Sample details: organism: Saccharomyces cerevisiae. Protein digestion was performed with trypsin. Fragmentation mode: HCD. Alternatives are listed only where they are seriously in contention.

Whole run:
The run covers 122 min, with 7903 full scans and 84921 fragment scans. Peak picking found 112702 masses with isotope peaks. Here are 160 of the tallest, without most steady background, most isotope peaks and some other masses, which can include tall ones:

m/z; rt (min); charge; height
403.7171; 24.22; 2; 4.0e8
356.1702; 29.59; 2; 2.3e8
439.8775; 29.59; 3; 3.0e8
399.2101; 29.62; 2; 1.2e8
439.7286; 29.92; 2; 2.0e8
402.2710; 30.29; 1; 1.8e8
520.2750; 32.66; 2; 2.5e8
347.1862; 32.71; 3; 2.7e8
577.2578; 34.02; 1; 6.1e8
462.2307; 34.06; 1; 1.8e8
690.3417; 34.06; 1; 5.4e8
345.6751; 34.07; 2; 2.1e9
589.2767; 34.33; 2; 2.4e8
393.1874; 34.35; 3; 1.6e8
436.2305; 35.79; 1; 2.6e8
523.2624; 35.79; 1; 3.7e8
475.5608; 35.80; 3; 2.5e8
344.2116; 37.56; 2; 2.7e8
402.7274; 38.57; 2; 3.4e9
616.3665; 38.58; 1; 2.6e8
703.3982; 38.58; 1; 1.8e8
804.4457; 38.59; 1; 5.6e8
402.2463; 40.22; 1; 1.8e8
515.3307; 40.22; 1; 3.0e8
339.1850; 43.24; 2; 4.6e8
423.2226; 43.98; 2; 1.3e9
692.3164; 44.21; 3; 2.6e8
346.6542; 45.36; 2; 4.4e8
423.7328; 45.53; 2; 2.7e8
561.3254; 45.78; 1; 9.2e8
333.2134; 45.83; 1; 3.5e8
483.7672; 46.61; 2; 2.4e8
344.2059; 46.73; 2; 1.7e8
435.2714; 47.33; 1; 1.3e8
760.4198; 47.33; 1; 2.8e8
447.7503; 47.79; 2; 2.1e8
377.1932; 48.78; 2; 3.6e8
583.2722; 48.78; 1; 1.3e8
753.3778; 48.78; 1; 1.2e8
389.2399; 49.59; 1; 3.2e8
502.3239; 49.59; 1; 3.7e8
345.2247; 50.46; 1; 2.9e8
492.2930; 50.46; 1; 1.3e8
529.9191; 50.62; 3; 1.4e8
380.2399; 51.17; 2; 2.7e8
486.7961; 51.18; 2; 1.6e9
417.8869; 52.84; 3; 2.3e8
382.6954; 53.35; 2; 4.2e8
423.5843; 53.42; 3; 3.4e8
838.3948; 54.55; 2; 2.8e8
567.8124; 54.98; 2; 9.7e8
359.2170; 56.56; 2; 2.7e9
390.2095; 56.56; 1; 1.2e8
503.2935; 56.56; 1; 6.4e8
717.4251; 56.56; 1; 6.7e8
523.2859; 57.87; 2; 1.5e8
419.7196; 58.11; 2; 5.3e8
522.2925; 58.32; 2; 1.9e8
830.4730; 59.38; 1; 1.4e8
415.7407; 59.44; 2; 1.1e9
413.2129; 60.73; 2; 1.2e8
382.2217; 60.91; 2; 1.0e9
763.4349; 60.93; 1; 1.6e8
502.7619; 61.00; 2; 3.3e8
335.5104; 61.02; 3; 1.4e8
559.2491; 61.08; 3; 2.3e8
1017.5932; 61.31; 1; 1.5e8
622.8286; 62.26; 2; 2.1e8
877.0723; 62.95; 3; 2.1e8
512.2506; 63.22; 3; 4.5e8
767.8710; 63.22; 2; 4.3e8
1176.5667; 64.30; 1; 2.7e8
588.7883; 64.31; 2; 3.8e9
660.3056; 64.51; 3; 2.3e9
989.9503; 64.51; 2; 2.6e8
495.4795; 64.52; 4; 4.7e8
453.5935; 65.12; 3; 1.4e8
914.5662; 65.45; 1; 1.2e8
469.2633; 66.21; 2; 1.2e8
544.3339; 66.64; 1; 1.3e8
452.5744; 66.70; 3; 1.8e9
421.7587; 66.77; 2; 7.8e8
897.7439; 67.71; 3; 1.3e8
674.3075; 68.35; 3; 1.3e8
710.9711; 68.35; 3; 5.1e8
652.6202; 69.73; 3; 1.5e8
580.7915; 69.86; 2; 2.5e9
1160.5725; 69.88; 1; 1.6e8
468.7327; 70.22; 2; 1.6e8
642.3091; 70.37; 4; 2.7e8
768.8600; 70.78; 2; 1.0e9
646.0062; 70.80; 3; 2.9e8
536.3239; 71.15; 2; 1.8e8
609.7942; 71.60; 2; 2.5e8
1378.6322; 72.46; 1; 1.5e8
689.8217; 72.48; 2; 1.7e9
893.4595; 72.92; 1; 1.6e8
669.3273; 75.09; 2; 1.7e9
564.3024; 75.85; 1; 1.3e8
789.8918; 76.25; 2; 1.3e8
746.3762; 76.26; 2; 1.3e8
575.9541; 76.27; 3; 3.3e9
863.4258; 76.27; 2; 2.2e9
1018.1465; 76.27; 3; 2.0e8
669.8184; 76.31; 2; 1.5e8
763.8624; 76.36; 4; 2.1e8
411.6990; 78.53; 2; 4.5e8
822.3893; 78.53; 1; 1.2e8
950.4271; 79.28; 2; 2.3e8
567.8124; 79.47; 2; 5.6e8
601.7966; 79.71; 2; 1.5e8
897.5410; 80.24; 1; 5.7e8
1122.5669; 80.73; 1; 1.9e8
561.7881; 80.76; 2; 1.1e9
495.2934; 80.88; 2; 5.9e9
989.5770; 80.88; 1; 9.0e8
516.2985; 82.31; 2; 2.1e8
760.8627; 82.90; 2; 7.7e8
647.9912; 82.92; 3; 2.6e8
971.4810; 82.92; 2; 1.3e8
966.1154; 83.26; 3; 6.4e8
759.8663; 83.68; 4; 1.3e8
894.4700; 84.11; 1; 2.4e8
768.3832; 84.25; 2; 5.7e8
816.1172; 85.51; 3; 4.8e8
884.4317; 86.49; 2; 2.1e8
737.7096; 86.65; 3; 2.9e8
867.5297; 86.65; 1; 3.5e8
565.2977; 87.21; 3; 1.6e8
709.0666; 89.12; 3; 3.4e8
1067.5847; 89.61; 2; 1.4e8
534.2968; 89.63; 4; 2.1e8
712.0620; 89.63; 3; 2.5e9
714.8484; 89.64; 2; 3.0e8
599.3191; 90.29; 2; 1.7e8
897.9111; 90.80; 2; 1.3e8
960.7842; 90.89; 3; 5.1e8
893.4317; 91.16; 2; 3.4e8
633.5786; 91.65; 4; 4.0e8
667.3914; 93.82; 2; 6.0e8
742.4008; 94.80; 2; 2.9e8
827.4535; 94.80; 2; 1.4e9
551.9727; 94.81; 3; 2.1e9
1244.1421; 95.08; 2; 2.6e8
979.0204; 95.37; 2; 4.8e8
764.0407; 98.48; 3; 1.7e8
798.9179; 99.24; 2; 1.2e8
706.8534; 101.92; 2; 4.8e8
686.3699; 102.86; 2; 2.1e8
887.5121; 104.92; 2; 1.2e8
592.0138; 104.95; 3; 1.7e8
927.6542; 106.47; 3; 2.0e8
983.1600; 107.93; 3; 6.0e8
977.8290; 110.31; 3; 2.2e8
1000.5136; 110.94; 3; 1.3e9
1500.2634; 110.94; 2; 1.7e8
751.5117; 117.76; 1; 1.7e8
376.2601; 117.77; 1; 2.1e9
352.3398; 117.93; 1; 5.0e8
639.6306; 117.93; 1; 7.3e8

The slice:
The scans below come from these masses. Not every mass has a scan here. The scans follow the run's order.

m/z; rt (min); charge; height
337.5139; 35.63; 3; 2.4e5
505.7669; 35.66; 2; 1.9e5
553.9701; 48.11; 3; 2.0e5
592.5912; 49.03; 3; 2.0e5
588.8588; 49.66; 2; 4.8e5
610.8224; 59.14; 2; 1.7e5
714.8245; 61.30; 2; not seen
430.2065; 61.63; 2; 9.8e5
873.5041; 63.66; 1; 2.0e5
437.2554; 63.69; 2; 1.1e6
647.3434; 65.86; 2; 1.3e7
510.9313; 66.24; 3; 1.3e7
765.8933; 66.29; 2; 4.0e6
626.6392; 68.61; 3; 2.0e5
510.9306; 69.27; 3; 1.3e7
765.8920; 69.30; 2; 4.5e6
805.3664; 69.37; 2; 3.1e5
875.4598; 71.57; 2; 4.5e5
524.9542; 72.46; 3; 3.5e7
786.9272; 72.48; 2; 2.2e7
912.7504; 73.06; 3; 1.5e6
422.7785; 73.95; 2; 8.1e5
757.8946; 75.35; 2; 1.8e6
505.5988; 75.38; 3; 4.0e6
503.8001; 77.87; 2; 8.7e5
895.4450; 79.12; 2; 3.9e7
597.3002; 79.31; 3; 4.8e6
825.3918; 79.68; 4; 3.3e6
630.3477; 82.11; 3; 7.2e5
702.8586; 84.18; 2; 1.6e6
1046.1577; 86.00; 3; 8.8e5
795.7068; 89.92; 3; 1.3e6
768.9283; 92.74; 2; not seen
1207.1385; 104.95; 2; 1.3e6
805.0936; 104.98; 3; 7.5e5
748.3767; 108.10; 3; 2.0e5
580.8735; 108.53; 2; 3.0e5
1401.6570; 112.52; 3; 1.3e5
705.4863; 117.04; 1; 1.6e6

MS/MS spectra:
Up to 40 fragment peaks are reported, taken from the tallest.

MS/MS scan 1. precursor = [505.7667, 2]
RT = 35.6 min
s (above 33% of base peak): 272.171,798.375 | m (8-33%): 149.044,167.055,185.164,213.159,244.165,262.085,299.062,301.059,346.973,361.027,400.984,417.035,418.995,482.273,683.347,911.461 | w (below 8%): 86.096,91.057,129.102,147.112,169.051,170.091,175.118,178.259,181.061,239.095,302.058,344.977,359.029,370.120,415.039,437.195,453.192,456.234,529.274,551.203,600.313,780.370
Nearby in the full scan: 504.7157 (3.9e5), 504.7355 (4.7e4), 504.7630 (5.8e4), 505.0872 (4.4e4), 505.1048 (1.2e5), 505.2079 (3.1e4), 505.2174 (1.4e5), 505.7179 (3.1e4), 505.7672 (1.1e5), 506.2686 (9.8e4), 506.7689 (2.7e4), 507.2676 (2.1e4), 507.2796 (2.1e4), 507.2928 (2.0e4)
Candidate: VLDSNPHTK, probability 99%
Assigned peaks: y7 798.375 | a2 185.164 | b2 213.159 | y6 683.347 | y8 911.461 | y4 482.273 | y1-H2O 129.102 | y1 147.112 | y7-H2O 780.370 | Imm-L/I 86.096 | y8++ 456.234

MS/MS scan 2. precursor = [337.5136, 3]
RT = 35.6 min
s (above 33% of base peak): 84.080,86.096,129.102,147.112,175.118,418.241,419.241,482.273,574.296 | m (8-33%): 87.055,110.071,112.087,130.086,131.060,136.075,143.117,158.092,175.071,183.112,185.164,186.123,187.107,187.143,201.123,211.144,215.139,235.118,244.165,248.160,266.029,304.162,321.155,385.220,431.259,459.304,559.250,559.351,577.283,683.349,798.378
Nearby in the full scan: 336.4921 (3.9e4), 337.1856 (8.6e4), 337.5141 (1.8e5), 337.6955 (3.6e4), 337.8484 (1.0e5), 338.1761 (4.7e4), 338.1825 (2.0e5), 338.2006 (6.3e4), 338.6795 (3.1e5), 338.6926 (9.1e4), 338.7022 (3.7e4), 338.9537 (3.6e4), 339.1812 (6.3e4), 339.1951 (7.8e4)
Same neutral mass as scan 1, in a different charge state and at about the same time. Recurring here: scan 1's y1, y4, y6 and y7.
Candidate: VLDSNPHTK, probability 99%
Assigned peaks: y1-H2O 129.102 | Imm-L/I 86.096 | Imm-K-NH3 84.080 | y4 482.273 | y1 147.112 | y1-NH3 130.086 | Imm-H 110.071 | a2 185.164 | y7 798.378 | y6 683.349 | y3 385.220 | y2 248.160 | Imm-N 87.055

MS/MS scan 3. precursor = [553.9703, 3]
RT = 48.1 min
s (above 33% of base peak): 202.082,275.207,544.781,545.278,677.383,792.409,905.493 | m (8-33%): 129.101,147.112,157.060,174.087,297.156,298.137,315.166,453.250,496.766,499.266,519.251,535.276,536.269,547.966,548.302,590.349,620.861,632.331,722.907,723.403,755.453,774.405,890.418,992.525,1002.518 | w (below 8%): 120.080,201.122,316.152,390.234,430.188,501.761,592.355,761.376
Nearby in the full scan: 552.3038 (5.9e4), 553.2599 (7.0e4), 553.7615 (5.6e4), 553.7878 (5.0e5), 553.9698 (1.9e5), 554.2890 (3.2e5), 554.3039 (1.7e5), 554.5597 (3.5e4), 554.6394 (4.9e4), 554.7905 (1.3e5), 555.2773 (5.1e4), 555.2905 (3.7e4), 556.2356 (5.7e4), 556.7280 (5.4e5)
Candidate: QSGFGGQTK(+14.02)PVFHKK, probability 85%; or something unlisted, probability 15%
Assigned peaks: y2 275.207 | parent-NH3+++ 548.302 | y11++ 620.861 | parent-H2O+++ 547.966 | y1 147.112 | y1-H2O 129.101 | y13++ isotope 723.403 | b10 1002.518 | y13++ 722.907 | y6 755.453 | b10++ 501.761 | y10++ 592.355 | Imm-F 120.080

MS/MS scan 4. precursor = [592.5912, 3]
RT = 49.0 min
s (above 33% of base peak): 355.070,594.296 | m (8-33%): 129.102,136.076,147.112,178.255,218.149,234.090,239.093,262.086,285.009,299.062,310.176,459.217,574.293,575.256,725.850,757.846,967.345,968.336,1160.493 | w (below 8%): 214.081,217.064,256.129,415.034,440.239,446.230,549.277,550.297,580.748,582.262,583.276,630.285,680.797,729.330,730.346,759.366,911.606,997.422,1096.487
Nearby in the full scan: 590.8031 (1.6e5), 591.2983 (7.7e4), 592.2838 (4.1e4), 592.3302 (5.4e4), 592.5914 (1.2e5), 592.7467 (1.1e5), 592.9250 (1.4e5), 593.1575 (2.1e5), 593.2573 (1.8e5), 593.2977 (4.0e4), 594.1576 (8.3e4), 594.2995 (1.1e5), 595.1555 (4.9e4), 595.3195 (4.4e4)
Candidate: SC[+71.0371]GPTVYDASHM[+15.9949]GHAR, probability 90%
Assigned peaks: a2 234.090 | y14++ 757.846 | b2 262.086 | Imm-Y 136.076 | y10 1160.493 | y13++ 729.330 | y11++ 630.285 | y10++ 580.748 | y9 997.422 | y4 440.239 | y12++ 680.797 | y10-CH4SO 1096.487 | int. GPT 256.129

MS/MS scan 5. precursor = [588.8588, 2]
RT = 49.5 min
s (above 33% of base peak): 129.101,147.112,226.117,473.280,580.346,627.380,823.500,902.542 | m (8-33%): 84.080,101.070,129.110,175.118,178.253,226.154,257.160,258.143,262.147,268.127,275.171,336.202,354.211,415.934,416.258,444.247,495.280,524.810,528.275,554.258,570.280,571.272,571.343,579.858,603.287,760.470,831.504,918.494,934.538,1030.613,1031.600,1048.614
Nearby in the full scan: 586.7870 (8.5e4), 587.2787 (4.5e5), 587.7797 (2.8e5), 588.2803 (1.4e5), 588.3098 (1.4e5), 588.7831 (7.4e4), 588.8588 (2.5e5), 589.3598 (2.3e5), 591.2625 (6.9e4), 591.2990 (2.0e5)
Candidate: KPQPVPLAAQK, probability 99%
Assigned peaks: y8 823.500 | b9 902.542 | y1-H2O 129.101 | y6 627.380 | int. PQ 226.117 | parent-NH3++ 580.346 | y1 147.112 | y10++ 524.810 | b3 354.211 | b3-H2O 336.202 | b8 831.504 | y2-NH3 258.143 | b2 226.154 | b7 760.470 | y9-NH3 934.538 | y2-H2O 257.160 | y2 275.171 | parent-H2O++ 579.858 | Imm-K-NH3 84.080 | b10 1030.613 | y10 1048.614 | b8++ 416.258 | Imm-Q 101.070

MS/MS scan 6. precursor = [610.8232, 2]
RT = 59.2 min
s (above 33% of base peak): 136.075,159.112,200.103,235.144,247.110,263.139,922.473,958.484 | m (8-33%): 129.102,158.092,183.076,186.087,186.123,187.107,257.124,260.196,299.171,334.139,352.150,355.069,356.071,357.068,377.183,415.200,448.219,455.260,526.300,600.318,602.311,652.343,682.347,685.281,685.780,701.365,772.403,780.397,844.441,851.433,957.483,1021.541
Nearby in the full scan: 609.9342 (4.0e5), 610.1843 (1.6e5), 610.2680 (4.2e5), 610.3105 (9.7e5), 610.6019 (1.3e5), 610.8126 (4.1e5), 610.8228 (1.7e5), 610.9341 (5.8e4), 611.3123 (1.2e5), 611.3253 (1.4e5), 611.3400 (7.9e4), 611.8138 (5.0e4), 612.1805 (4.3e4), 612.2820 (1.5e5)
Candidate: AQVAAQYVNTR, probability 99%
Assigned peaks: b2 200.103 | Imm-Y 136.075 | y8 922.473 | y9 1021.541 | y7 851.433 | int. YVN 377.183 | y6 780.397 | b3 299.171 | y1-NH3 158.092 | y5 652.343 | parent-NH3++ 602.311 | b2-NH3 183.076

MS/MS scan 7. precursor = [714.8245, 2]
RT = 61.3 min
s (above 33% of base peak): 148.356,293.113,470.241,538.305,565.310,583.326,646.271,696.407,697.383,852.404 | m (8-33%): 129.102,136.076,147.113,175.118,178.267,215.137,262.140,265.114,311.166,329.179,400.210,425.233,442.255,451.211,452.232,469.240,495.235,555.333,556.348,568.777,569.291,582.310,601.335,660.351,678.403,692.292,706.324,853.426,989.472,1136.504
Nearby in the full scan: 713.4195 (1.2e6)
Candidate: YEFHGEEFKDK, probability 99%
Assigned peaks: y7 852.404 | b2 293.113 | y8 989.472 | y2 262.140 | y9++ 568.777 | y8++ 495.235 | parent-NH3++ 706.324 | a2 265.114 | y1 147.113 | y1-H2O 129.102 | Imm-Y 136.076

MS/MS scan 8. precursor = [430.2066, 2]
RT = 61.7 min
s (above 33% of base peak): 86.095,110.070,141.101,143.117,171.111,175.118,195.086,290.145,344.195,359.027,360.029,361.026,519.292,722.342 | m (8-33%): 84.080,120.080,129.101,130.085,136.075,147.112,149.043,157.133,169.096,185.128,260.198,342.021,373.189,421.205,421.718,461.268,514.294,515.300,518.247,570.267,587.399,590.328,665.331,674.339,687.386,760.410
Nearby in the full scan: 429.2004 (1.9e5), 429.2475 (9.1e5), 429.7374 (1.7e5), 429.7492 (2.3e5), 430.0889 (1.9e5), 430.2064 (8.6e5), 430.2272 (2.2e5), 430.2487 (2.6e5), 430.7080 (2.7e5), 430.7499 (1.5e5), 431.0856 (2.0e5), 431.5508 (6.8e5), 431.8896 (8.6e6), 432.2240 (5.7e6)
Candidate: HGFLDDR, probability 95%
Assigned peaks: Imm-H 110.070 | y6 722.342 | y2 290.145 | y1 175.118 | Imm-L/I 86.095 | b2 195.086 | y5 665.331 | b5 570.267 | Imm-F 120.080 | parent-H2O++ 421.205 | y4 518.247

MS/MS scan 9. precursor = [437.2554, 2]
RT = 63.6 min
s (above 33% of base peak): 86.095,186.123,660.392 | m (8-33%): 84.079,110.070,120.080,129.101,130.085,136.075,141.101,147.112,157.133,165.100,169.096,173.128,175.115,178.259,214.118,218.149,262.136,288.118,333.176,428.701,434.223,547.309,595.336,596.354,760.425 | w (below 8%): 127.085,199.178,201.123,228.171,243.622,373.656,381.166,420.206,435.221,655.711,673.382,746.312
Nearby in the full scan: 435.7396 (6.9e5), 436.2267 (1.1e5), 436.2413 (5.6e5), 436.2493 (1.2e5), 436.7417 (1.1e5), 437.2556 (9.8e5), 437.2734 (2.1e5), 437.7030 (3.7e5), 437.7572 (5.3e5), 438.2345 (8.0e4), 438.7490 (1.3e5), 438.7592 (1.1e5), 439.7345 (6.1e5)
Candidate: NVLLTADK, probability 99%
Assigned peaks: a2 186.123 | y6 660.392 | Imm-L/I 86.095 | y4 434.223 | y5 547.309 | b2 214.118 | y1 147.112 | y1-H2O 129.101 | y3 333.176 | y1-NH3 130.085 | y2 262.136 | Imm-K-NH3 84.079 | int. TAD 288.118 | b6-NH3 595.336

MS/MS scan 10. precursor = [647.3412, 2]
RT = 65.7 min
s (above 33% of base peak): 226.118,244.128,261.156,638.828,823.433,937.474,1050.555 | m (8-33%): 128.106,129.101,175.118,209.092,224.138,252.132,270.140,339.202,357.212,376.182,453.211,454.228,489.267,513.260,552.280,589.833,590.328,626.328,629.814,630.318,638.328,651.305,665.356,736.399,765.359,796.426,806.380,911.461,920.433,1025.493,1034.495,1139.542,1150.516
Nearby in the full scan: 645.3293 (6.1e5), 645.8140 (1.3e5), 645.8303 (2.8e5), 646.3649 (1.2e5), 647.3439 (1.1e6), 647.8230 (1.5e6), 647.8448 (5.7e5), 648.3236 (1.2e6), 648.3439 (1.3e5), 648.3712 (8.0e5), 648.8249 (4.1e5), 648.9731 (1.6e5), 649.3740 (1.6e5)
Candidate: DKLNSAIVYDR, probability 99%
Assigned peaks: y8 937.474 | y9 1050.555 | parent-NH3++ 638.828 | y7 823.433 | b2-H2O 226.118 | b2 244.128 | y6 736.399 | b3 357.212 | y1 175.118 | b3-H2O 339.202 | y5 665.356 | y4 552.280 | parent-H2O++ 638.328 | y3 453.211 | b4-NH3 454.228 | y10++ 589.833 | y8-NH3 920.433

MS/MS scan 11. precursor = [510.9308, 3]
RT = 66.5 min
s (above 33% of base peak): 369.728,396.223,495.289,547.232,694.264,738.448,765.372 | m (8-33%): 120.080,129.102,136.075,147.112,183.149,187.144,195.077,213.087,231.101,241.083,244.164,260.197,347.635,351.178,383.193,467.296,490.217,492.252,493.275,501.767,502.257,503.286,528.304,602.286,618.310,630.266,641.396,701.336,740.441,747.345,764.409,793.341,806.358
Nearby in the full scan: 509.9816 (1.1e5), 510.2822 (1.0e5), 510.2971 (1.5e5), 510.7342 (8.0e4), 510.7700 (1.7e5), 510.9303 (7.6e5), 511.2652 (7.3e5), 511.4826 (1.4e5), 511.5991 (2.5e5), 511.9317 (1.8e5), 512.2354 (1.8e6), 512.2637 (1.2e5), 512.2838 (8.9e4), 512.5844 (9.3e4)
Candidate: RSMDGM(+15.99)VPIANVPK, probability 90%; or RSM(+15.99)DGMVPIANVPK, probability 10%
The peaks do not settle the modification site.
Assigned peaks for the leading candidate: b6 694.264 | b5 547.232 | y7 738.448 | y7++ 369.728 | int. PIANV 495.289 | int. PIAN 396.223 | y2 244.164 | b7 793.341 | y5 528.304 | y1 147.112 | y1-H2O 129.102 | b6++ 347.635 | y6 641.396 | b6-CH4SO 630.266

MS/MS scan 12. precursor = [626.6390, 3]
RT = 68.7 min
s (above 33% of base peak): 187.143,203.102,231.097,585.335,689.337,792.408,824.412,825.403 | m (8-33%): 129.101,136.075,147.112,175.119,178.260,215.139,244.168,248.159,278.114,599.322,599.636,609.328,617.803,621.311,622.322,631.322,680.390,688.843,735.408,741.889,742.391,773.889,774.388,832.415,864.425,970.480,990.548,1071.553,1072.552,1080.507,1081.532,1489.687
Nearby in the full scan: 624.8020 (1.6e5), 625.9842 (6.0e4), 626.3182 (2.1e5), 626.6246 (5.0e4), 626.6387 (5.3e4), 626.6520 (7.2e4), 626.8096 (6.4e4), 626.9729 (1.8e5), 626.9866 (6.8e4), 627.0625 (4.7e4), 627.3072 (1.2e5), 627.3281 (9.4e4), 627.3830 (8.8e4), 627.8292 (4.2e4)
Candidate: TETGIDLENDRM(+15.99)AIQR, probability 90%
Assigned peaks: y14++ 824.412 | y14-CH4SO++ 792.408 | a2 203.102 | b2 231.097 | y1 175.119 | y13++ isotope 774.388 | y10-CH4SO++ 599.322 | y13-CH4SO++ isotope 742.391 | y13++ 773.889 | y10++ 631.322 | y11++ 688.843 | y13-CH4SO++ 741.889 | y10-H2O++ 622.322

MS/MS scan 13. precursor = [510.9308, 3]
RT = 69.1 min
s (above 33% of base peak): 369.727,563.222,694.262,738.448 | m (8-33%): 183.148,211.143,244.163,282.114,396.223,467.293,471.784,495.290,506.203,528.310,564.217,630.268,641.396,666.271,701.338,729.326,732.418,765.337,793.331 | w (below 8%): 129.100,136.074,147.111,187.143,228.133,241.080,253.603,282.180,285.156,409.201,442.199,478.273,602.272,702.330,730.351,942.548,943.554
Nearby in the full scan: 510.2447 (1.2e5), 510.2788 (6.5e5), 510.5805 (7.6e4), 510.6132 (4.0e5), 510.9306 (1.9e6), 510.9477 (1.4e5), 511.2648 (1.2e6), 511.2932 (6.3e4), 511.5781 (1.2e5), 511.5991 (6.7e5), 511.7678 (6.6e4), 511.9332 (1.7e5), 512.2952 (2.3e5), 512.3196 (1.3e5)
Same precursor as scan 11, but 3 min later. A modification may sit on another residue here, which would move the fragments between the two sites. Recurring here: that scan's b6, b7, y1, y2, y5, y6, y7 and y7++.
Candidate: RSM(+15.99)DGMVPIANVPK, probability 99%
Assigned peaks: b6 694.262 | y7 738.448 | y7++ 369.727 | b5 563.222 | b7 793.331 | int. PIANV 495.290 | int. PI-CO 183.148 | y5 528.310 | y2 244.163 | int. PIAN 396.223 | a6 666.271 | a7 765.337 | b5++ 282.114 | y6 641.396 | b6-CH4SO 630.268 | int. PI 211.143 | b4 506.203 | int. PIA 282.180 | y1-H2O 129.100 | b4++ 253.603 | y1 147.111 | int. ANV 285.156

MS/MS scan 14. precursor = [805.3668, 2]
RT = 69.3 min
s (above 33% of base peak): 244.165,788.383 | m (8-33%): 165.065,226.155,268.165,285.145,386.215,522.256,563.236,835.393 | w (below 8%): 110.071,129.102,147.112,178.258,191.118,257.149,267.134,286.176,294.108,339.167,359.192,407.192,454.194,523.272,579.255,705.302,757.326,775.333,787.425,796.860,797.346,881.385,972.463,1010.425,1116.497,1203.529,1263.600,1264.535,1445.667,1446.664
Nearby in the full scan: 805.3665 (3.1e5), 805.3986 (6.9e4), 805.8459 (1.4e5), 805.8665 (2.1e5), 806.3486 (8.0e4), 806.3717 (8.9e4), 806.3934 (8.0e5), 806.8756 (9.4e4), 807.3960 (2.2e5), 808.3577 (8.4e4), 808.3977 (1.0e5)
Candidate: not identified

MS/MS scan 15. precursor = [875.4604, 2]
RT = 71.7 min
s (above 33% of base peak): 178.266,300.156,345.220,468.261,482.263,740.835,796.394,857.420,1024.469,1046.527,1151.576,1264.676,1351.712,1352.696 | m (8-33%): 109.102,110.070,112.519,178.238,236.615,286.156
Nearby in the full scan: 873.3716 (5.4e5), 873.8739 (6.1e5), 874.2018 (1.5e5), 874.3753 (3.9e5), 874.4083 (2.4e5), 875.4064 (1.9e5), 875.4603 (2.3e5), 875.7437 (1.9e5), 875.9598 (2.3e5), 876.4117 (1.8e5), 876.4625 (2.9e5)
Candidate: GEIVSINQINEAHPTK, probability 90%
Assigned peaks: y10 1151.576 | b3 300.156 | y12 1351.712 | y7 796.394 | y3 345.220 | y11 1264.676 | y4 482.263 | Imm-H 110.070

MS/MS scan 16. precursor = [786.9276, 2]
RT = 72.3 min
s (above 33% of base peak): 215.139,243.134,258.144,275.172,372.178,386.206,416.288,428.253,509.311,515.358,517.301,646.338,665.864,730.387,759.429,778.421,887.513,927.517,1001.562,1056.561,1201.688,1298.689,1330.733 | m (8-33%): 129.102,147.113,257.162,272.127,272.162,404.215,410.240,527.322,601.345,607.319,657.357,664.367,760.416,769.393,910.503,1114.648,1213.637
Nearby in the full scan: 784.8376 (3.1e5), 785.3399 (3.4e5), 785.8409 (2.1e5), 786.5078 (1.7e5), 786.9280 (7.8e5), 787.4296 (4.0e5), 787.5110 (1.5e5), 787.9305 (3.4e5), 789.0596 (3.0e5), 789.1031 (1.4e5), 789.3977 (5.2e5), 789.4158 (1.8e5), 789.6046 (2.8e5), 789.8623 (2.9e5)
Candidate: LEESLNKLELEQK, probability 99%
Assigned peaks: b2 243.134 | a2 215.139 | parent-NH3++ 778.421 | y2 275.172 | b9 1056.561 | y11++ 665.864 | y8 1001.562 | y6 759.429 | y2-NH3 258.144 | b8 927.517 | y4 517.301 | y3-H2O 386.206 | y11 1330.733 | y5 646.338 | y12++ 730.387 | y10 1201.688 | y7 887.513 | b3 372.178 | b11 1298.689 | y1 147.113 | y1-H2O 129.102 | y10++ 601.345 | y11-NH3++ 657.357 | y9 1114.648 | y2-H2O 257.162 | y3 404.215 | b8-NH3 910.503

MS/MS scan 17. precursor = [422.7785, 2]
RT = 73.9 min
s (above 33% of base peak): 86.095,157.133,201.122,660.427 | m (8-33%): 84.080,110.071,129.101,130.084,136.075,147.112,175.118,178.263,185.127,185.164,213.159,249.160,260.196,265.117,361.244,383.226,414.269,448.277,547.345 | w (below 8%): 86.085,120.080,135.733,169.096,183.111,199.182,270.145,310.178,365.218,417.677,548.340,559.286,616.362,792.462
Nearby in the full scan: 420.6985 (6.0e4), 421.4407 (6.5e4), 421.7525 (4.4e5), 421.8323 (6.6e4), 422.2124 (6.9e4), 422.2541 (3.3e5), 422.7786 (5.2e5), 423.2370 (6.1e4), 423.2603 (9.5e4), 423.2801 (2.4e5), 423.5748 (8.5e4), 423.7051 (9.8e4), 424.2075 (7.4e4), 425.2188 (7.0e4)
Candidate: AILVSTLK, probability 99%
Assigned peaks: a2 157.133 | y6 660.427 | Imm-L/I 86.095 | b2 185.127 | y5 547.345 | y4 448.277 | y1 147.112 | y1-H2O 129.101 | parent-NH3++ 414.269 | int. LV 213.159 | int. LV-CO 185.164 | y2 260.196 | Imm-K-NH3 84.080 | y1-NH3 130.084 | y3 361.244

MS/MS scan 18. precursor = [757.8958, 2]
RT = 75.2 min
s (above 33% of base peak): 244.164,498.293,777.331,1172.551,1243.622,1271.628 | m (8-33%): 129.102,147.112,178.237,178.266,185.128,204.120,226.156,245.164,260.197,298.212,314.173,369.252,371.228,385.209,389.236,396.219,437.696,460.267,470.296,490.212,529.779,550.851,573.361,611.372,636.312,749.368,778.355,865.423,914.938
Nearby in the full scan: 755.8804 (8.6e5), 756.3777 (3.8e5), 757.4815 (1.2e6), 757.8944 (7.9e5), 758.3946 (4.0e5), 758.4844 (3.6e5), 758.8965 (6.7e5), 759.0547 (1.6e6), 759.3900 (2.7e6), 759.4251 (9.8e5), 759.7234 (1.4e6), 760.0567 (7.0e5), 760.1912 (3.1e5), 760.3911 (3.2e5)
Relative to scan 11, this peptide measures about 15.99 Da lighter. Recurring here: scan 11's y1 and y2. Shifted by that mass: scan 11's b7 to 777.331.
Candidate: RSMDGMVPIANVPK, probability 85%; or something unlisted, probability 15%
Assigned peaks: y2 244.164 | b7 777.331 | a12 1243.622 | b12 1271.628 | b11 1172.551 | int. PIAN 396.219 | y1 147.112 | y2-H2O 226.156 | b8++ 437.696 | y1-H2O 129.102 | b12++ 636.312

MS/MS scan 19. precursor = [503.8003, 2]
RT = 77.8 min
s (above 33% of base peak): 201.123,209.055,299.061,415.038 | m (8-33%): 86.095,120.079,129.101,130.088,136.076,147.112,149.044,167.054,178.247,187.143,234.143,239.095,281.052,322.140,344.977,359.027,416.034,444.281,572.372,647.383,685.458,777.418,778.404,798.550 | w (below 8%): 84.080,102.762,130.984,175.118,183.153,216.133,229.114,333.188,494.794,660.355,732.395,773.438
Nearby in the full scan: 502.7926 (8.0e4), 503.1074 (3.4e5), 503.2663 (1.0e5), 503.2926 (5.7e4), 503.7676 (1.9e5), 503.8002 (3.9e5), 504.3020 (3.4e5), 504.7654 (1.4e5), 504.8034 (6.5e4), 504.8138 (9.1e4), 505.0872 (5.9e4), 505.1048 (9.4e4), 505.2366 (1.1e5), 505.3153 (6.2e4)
Candidate: EGIIKPISK, carrying a sodium ion in place of a proton (+21.982 Da) at an undetermined site, probability 90%
Assigned peaks: b2 209.055 | y1-H2O 129.101 | Imm-L/I 86.095 | y1 147.112 | y5 572.372 | y4 444.281 | b3 322.140 | y2 234.143 | y7 798.550 | y6 685.458 | y1-NH3 130.088 | Imm-K-NH3 84.080 | parent-H2O++ 494.794 | b7 773.438 | y2-H2O 216.133

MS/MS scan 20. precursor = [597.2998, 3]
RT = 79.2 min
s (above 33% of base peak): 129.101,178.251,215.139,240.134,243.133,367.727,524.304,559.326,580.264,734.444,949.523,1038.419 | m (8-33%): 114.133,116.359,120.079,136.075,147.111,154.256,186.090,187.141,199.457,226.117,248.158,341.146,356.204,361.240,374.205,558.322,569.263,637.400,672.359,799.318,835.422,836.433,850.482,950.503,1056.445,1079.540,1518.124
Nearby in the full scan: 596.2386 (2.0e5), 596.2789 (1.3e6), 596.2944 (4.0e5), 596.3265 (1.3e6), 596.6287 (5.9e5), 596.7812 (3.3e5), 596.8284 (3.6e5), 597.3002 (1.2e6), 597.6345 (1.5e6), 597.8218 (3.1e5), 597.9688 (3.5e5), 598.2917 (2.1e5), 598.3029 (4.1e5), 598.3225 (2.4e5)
Candidate: EKPQDLDDDPLYLTK, probability 99%
Assigned peaks: y6 734.444 | y6++ 367.727 | y4 524.304 | int. LT 215.139 | b2-H2O 240.134 | y1-H2O 129.101 | b9-H2O 1038.419 | b5-H2O 580.264 | y2 248.158 | y5 637.400 | b9 1056.445 | Imm-Y 136.075 | y9 1079.540 | int. PQ 226.117 | int. PQD 341.146 | int. PLY 374.205 | y1 147.111 | y3 361.240

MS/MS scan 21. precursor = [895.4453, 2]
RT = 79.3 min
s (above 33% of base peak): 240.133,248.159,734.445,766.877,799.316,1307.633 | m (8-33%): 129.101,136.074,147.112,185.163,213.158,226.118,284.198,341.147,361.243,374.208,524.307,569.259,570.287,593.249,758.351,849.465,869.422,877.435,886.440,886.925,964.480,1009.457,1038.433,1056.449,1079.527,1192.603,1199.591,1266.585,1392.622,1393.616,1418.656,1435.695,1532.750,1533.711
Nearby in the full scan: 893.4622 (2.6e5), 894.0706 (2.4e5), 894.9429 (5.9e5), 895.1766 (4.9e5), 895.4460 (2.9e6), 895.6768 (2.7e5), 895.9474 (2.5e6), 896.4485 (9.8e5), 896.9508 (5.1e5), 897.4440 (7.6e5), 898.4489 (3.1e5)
The same neutral mass as scan 20, at another charge and at about the same time. Shared peaks include that scan's b9, y1, y2, y3, y4, y6 and y9.
Candidate: EKPQDLDDDPLYLTK, probability 99%
Assigned peaks: y13++ 766.877 | y6 734.445 | b2-H2O 240.133 | y2 248.159 | y11 1307.633 | y13 1532.750 | y1-H2O 129.101 | int. PQ 226.118 | parent-H2O++ 886.440 | y9 1079.527 | int. PQD 341.147 | y3 361.243 | parent-NH3++ 886.925 | y4 524.307 | b9 1056.449 | int. PQDLD 569.259 | Imm-Y 136.074 | y1 147.112 | b11 1266.585 | int. PLY 374.208 | y10 1192.603 | b9-H2O 1038.433 | y7 849.465 | y12 1435.695 | y12-NH3 1418.656

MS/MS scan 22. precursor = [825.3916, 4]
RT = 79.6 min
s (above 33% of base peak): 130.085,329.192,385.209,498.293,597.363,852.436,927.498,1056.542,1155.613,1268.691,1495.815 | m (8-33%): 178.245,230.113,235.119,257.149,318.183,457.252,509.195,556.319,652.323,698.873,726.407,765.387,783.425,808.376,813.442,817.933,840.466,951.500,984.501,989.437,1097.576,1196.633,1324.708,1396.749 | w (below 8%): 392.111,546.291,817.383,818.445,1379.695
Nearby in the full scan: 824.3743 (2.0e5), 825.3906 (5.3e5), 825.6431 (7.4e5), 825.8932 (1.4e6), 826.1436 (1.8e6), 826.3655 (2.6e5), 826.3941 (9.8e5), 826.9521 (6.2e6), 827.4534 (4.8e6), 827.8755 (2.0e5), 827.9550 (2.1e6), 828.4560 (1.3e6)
Candidate: TQVPHVYTM[+15.9949]SPTKEEMTQNEVSITC[+71.0371]MVK, probability 35%; or TQVPHVYTMSPTKEEM[+15.9949]TQNEVSITC[+71.0371]MVK, probability 20%; or something unlisted, probability 45%
The peaks do not settle the modification site.
Assigned peaks for the leading candidate: y7 852.436 | y1-NH3 130.085 | b2 230.113 | y8 951.500 | y5 652.323 | y6 765.387

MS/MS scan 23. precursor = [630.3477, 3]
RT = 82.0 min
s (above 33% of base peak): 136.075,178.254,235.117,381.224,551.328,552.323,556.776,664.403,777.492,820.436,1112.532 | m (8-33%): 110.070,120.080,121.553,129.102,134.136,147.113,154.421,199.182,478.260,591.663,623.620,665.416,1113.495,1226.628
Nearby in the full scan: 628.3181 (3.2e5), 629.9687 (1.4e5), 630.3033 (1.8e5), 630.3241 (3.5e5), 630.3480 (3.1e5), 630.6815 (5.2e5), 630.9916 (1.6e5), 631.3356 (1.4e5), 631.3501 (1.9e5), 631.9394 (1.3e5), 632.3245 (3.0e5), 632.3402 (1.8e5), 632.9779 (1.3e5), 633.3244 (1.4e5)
Candidate: SPILHNTGYEILGLPHK, probability 90%
Assigned peaks: b10 1112.532 | y5 551.328 | y3 381.224 | y6 664.403 | Imm-Y 136.075 | b10++ 556.776 | b8 820.436 | y7 777.492 | int. PH 235.117 | y1 147.113 | y1-H2O 129.102 | Imm-H 110.070

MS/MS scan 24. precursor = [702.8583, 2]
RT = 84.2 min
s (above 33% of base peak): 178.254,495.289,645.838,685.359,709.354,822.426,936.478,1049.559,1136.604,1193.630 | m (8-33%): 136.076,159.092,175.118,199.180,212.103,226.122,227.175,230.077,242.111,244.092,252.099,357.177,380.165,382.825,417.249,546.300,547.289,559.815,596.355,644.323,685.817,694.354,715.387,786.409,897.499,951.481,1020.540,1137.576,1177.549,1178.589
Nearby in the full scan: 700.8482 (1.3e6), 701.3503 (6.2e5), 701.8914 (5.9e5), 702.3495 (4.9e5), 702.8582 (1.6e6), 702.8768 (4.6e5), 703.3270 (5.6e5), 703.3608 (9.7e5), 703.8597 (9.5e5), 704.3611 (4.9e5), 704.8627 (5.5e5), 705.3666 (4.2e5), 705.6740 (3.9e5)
Candidate: NPGSINIYEIER, probability 99%
Assigned peaks: y7 936.478 | y5 709.354 | y11++ 645.838 | y10 1193.630 | y8 1049.559 | y9 1136.604 | y6 822.426 | b2 212.103 | y1 175.118 | parent-NH3++ 694.354 | y3 417.249 | b3-NH3 252.099 | Imm-Y 136.076 | int. PGS 242.111

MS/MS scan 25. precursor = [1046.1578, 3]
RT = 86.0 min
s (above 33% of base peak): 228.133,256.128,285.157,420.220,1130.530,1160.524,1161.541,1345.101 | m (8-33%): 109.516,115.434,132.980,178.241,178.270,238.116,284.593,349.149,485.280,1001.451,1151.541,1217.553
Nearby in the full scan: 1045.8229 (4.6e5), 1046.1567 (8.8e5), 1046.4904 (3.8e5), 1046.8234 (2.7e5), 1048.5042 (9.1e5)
Candidate: VQGYPASIPSFNQETEEKETYAYGVGDR with an M+1 precursor, probability 60%; or something unlisted, probability 40%
Assigned peaks: b3 285.157 | y20++ 1160.524 | b2 228.133 | int. PAS 256.128 | y10 1130.530 | int. QGY 349.149 | y9 1001.451

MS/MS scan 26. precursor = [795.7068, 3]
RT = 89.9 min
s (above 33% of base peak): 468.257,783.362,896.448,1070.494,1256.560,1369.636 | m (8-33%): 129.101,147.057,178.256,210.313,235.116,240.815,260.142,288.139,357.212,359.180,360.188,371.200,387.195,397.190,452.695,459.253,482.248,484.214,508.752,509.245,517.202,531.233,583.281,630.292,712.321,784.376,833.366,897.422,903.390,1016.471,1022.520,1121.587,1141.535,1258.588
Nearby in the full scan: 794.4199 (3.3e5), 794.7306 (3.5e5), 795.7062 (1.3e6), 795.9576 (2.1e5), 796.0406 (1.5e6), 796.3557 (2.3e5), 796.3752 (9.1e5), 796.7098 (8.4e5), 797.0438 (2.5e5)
Candidate: IC[+71.0371]DQVSDAILDAC[+71.0371]LAEDPHSK, probability 90%
Assigned peaks: y4 468.257 | y7 783.362 | y11 1256.560 | y8 896.448 | y9 1070.494 | y12 1369.636 | b8 903.390 | b9 1016.471 | y10 1141.535 | y6 712.321 | a2 260.142 | b2 288.139 | y5 583.281 | b5 630.292 | y1-H2O 129.101 | y3 371.200

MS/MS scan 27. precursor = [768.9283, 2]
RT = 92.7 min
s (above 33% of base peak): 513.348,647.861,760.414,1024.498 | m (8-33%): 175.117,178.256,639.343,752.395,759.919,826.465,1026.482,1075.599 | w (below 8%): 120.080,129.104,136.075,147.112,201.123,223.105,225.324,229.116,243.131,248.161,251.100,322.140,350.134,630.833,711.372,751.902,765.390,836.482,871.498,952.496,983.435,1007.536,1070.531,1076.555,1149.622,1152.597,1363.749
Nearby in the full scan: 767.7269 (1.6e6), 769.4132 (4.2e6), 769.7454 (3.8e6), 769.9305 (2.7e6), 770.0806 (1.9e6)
Candidate: IEQPSRPTDKPLR, probability 85%; or something unlisted, probability 15%
Assigned peaks: y4 513.348 | b9 1024.498 | parent-NH3++ 760.414 | y11++ 647.861 | y1 175.117 | y7 826.465 | y11-NH3++ 639.343 | parent-H2O++ 759.919 | y10-NH3 1149.622 | b10 1152.597 | b6 711.372 | b2 243.131

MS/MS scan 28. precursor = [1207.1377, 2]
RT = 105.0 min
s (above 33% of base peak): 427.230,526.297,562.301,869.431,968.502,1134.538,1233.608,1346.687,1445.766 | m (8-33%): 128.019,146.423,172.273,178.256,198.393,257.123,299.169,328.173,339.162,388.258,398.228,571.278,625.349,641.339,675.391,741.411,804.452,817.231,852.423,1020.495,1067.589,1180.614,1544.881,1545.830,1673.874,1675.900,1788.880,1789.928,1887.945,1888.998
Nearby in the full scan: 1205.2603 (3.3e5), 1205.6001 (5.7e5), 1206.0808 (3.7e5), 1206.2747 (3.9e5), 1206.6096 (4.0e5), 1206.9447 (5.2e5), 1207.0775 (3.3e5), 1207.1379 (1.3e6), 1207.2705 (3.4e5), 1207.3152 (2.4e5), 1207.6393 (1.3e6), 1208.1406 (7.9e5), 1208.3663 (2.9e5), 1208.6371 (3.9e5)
Candidate: VAQQVVDEVVLVNTDEIC[+71.0371]AAVK, probability 90%
Assigned peaks: y10 1134.538 | y12 1346.687 | y11 1233.608 | y13 1445.766 | b5 526.297 | b4 427.230 | b9 968.502 | b8 869.431 | y5 562.301 | b10 1067.589 | int. QQ 257.123 | y16 1788.880 | b3 299.169 | y15 1673.874 | y4 388.258 | b8-NH3 852.423 | y17 1887.945 | y9 1020.495 | y6 675.391

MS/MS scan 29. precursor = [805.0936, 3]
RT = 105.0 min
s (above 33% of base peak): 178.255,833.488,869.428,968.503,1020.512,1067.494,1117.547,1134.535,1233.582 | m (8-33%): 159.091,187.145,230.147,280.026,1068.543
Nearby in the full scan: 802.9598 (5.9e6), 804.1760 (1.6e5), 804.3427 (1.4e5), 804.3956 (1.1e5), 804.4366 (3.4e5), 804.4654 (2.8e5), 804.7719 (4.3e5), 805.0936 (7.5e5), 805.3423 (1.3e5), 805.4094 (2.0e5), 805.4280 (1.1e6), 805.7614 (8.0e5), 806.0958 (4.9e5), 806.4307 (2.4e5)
Same neutral mass as scan 28, at another charge and at about the same time. The peaks in common include scan 28's b8, b9, y9 and y10.
Candidate: VAQQVVDEVVLVNTDEIC[+71.0371]AAVK, probability 60%; or something unlisted, probability 40%
Assigned peaks: y10 1134.535 | b9 968.503 | y9 1020.512 | b8 869.428

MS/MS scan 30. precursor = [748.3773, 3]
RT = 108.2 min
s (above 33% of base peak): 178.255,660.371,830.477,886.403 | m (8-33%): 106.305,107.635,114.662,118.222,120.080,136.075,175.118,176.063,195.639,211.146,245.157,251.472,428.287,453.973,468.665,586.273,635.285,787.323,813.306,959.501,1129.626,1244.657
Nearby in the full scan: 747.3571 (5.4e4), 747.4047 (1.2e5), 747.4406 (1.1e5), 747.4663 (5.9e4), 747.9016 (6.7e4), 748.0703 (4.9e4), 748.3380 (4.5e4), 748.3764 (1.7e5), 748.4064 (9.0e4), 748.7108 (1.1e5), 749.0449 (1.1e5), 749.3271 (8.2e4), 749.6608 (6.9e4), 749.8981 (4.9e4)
Candidate: (+42.01)-SGDKGDANVIDGLEGLAATIER, probability 35%; or something unlisted, probability 65%
Assigned peaks: y8 830.477 | b9 886.403 | y6 660.371 | y12 1244.657 | y11 1129.626 | b8 787.323 | b12++ 586.273 | y1 175.118

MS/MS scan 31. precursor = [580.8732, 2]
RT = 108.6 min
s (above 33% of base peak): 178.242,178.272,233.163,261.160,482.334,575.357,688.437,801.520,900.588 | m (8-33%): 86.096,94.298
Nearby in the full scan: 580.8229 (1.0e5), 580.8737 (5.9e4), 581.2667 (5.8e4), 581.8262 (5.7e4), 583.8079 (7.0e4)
Candidate: LFKLSLQLAK, probability 60%; or something unlisted, probability 40%
Assigned peaks: y8 900.588 | b2 261.160 | a2 233.163 | Imm-L/I 86.096

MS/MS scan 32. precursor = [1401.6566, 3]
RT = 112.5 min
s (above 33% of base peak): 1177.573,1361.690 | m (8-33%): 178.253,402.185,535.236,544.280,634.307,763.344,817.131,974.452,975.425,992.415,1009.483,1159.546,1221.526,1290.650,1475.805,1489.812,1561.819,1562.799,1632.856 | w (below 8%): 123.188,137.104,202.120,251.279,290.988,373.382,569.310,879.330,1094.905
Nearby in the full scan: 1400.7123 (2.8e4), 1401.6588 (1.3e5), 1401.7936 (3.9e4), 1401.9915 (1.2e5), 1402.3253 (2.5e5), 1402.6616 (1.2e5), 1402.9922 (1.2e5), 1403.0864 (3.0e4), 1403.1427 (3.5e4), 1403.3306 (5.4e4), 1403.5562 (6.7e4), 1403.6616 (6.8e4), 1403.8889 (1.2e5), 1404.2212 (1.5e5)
Candidate: SSNLC[+71.0371]C[+71.0371]EIVEYSSPDETAVC[+71.0371]NLASIALPAFVEVSEDGK, probability 90%
Assigned peaks: y11 1177.573 | y13 1361.690 | y12 1290.650 | y5 535.236 | int. PAFVE 544.280 | b8 992.415 | y6 634.307 | y7 763.344 | y9 1009.483 | y15 1561.819 | y16 1632.856 | y11-H2O 1159.546 | b7 879.330

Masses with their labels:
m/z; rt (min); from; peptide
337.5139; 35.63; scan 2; VLDSNPHTK
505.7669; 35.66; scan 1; VLDSNPHTK
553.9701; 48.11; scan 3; QSGFGGQTK(+14.02)PVFHKK
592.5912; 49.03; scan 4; SC[+71.0371]GPTVYDASHM[+15.9949]GHAR
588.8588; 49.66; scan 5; KPQPVPLAAQK
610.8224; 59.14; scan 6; AQVAAQYVNTR
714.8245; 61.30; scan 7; YEFHGEEFKDK
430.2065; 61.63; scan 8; HGFLDDR
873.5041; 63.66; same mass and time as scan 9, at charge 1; NVLLTADK
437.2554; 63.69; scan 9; NVLLTADK
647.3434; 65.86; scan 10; DKLNSAIVYDR
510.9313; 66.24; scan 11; RSMDGM(+15.99)VPIANVPK (site uncertain)
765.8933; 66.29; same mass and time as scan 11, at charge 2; RSMDGM(+15.99)VPIANVPK (site uncertain)
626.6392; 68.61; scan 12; TETGIDLENDRM(+15.99)AIQR
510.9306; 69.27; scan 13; RSM(+15.99)DGMVPIANVPK
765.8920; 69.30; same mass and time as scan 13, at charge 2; RSM(+15.99)DGMVPIANVPK
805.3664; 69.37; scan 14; no label
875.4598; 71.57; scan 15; GEIVSINQINEAHPTK
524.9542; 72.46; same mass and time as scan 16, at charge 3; LEESLNKLELEQK
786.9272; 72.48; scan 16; LEESLNKLELEQK
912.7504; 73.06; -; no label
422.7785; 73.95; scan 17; AILVSTLK
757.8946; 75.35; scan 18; RSMDGMVPIANVPK
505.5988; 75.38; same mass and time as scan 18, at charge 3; RSMDGMVPIANVPK
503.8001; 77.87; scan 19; EGIIKPISK + a sodium ion in place of a proton (+21.982 Da) (site open)
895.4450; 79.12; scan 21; EKPQDLDDDPLYLTK
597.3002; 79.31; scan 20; EKPQDLDDDPLYLTK
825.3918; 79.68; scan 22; TQVPHVYTM[+15.9949]SPTKEEMTQNEVSITC[+71.0371]MVK (only a guess)
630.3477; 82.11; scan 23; SPILHNTGYEILGLPHK
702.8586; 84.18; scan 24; NPGSINIYEIER
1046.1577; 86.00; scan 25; VQGYPASIPSFNQETEEKETYAYGVGDR with an M+1 precursor (uncertain)
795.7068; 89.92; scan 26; IC[+71.0371]DQVSDAILDAC[+71.0371]LAEDPHSK
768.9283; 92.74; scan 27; IEQPSRPTDKPLR
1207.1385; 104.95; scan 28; VAQQVVDEVVLVNTDEIC[+71.0371]AAVK
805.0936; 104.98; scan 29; VAQQVVDEVVLVNTDEIC[+71.0371]AAVK (uncertain)
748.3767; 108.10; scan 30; (+42.01)-SGDKGDANVIDGLEGLAATIER (only a guess)
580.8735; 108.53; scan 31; LFKLSLQLAK (uncertain)
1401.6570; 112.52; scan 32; SSNLC[+71.0371]C[+71.0371]EIVEYSSPDETAVC[+71.0371]NLASIALPAFVEVSEDGK
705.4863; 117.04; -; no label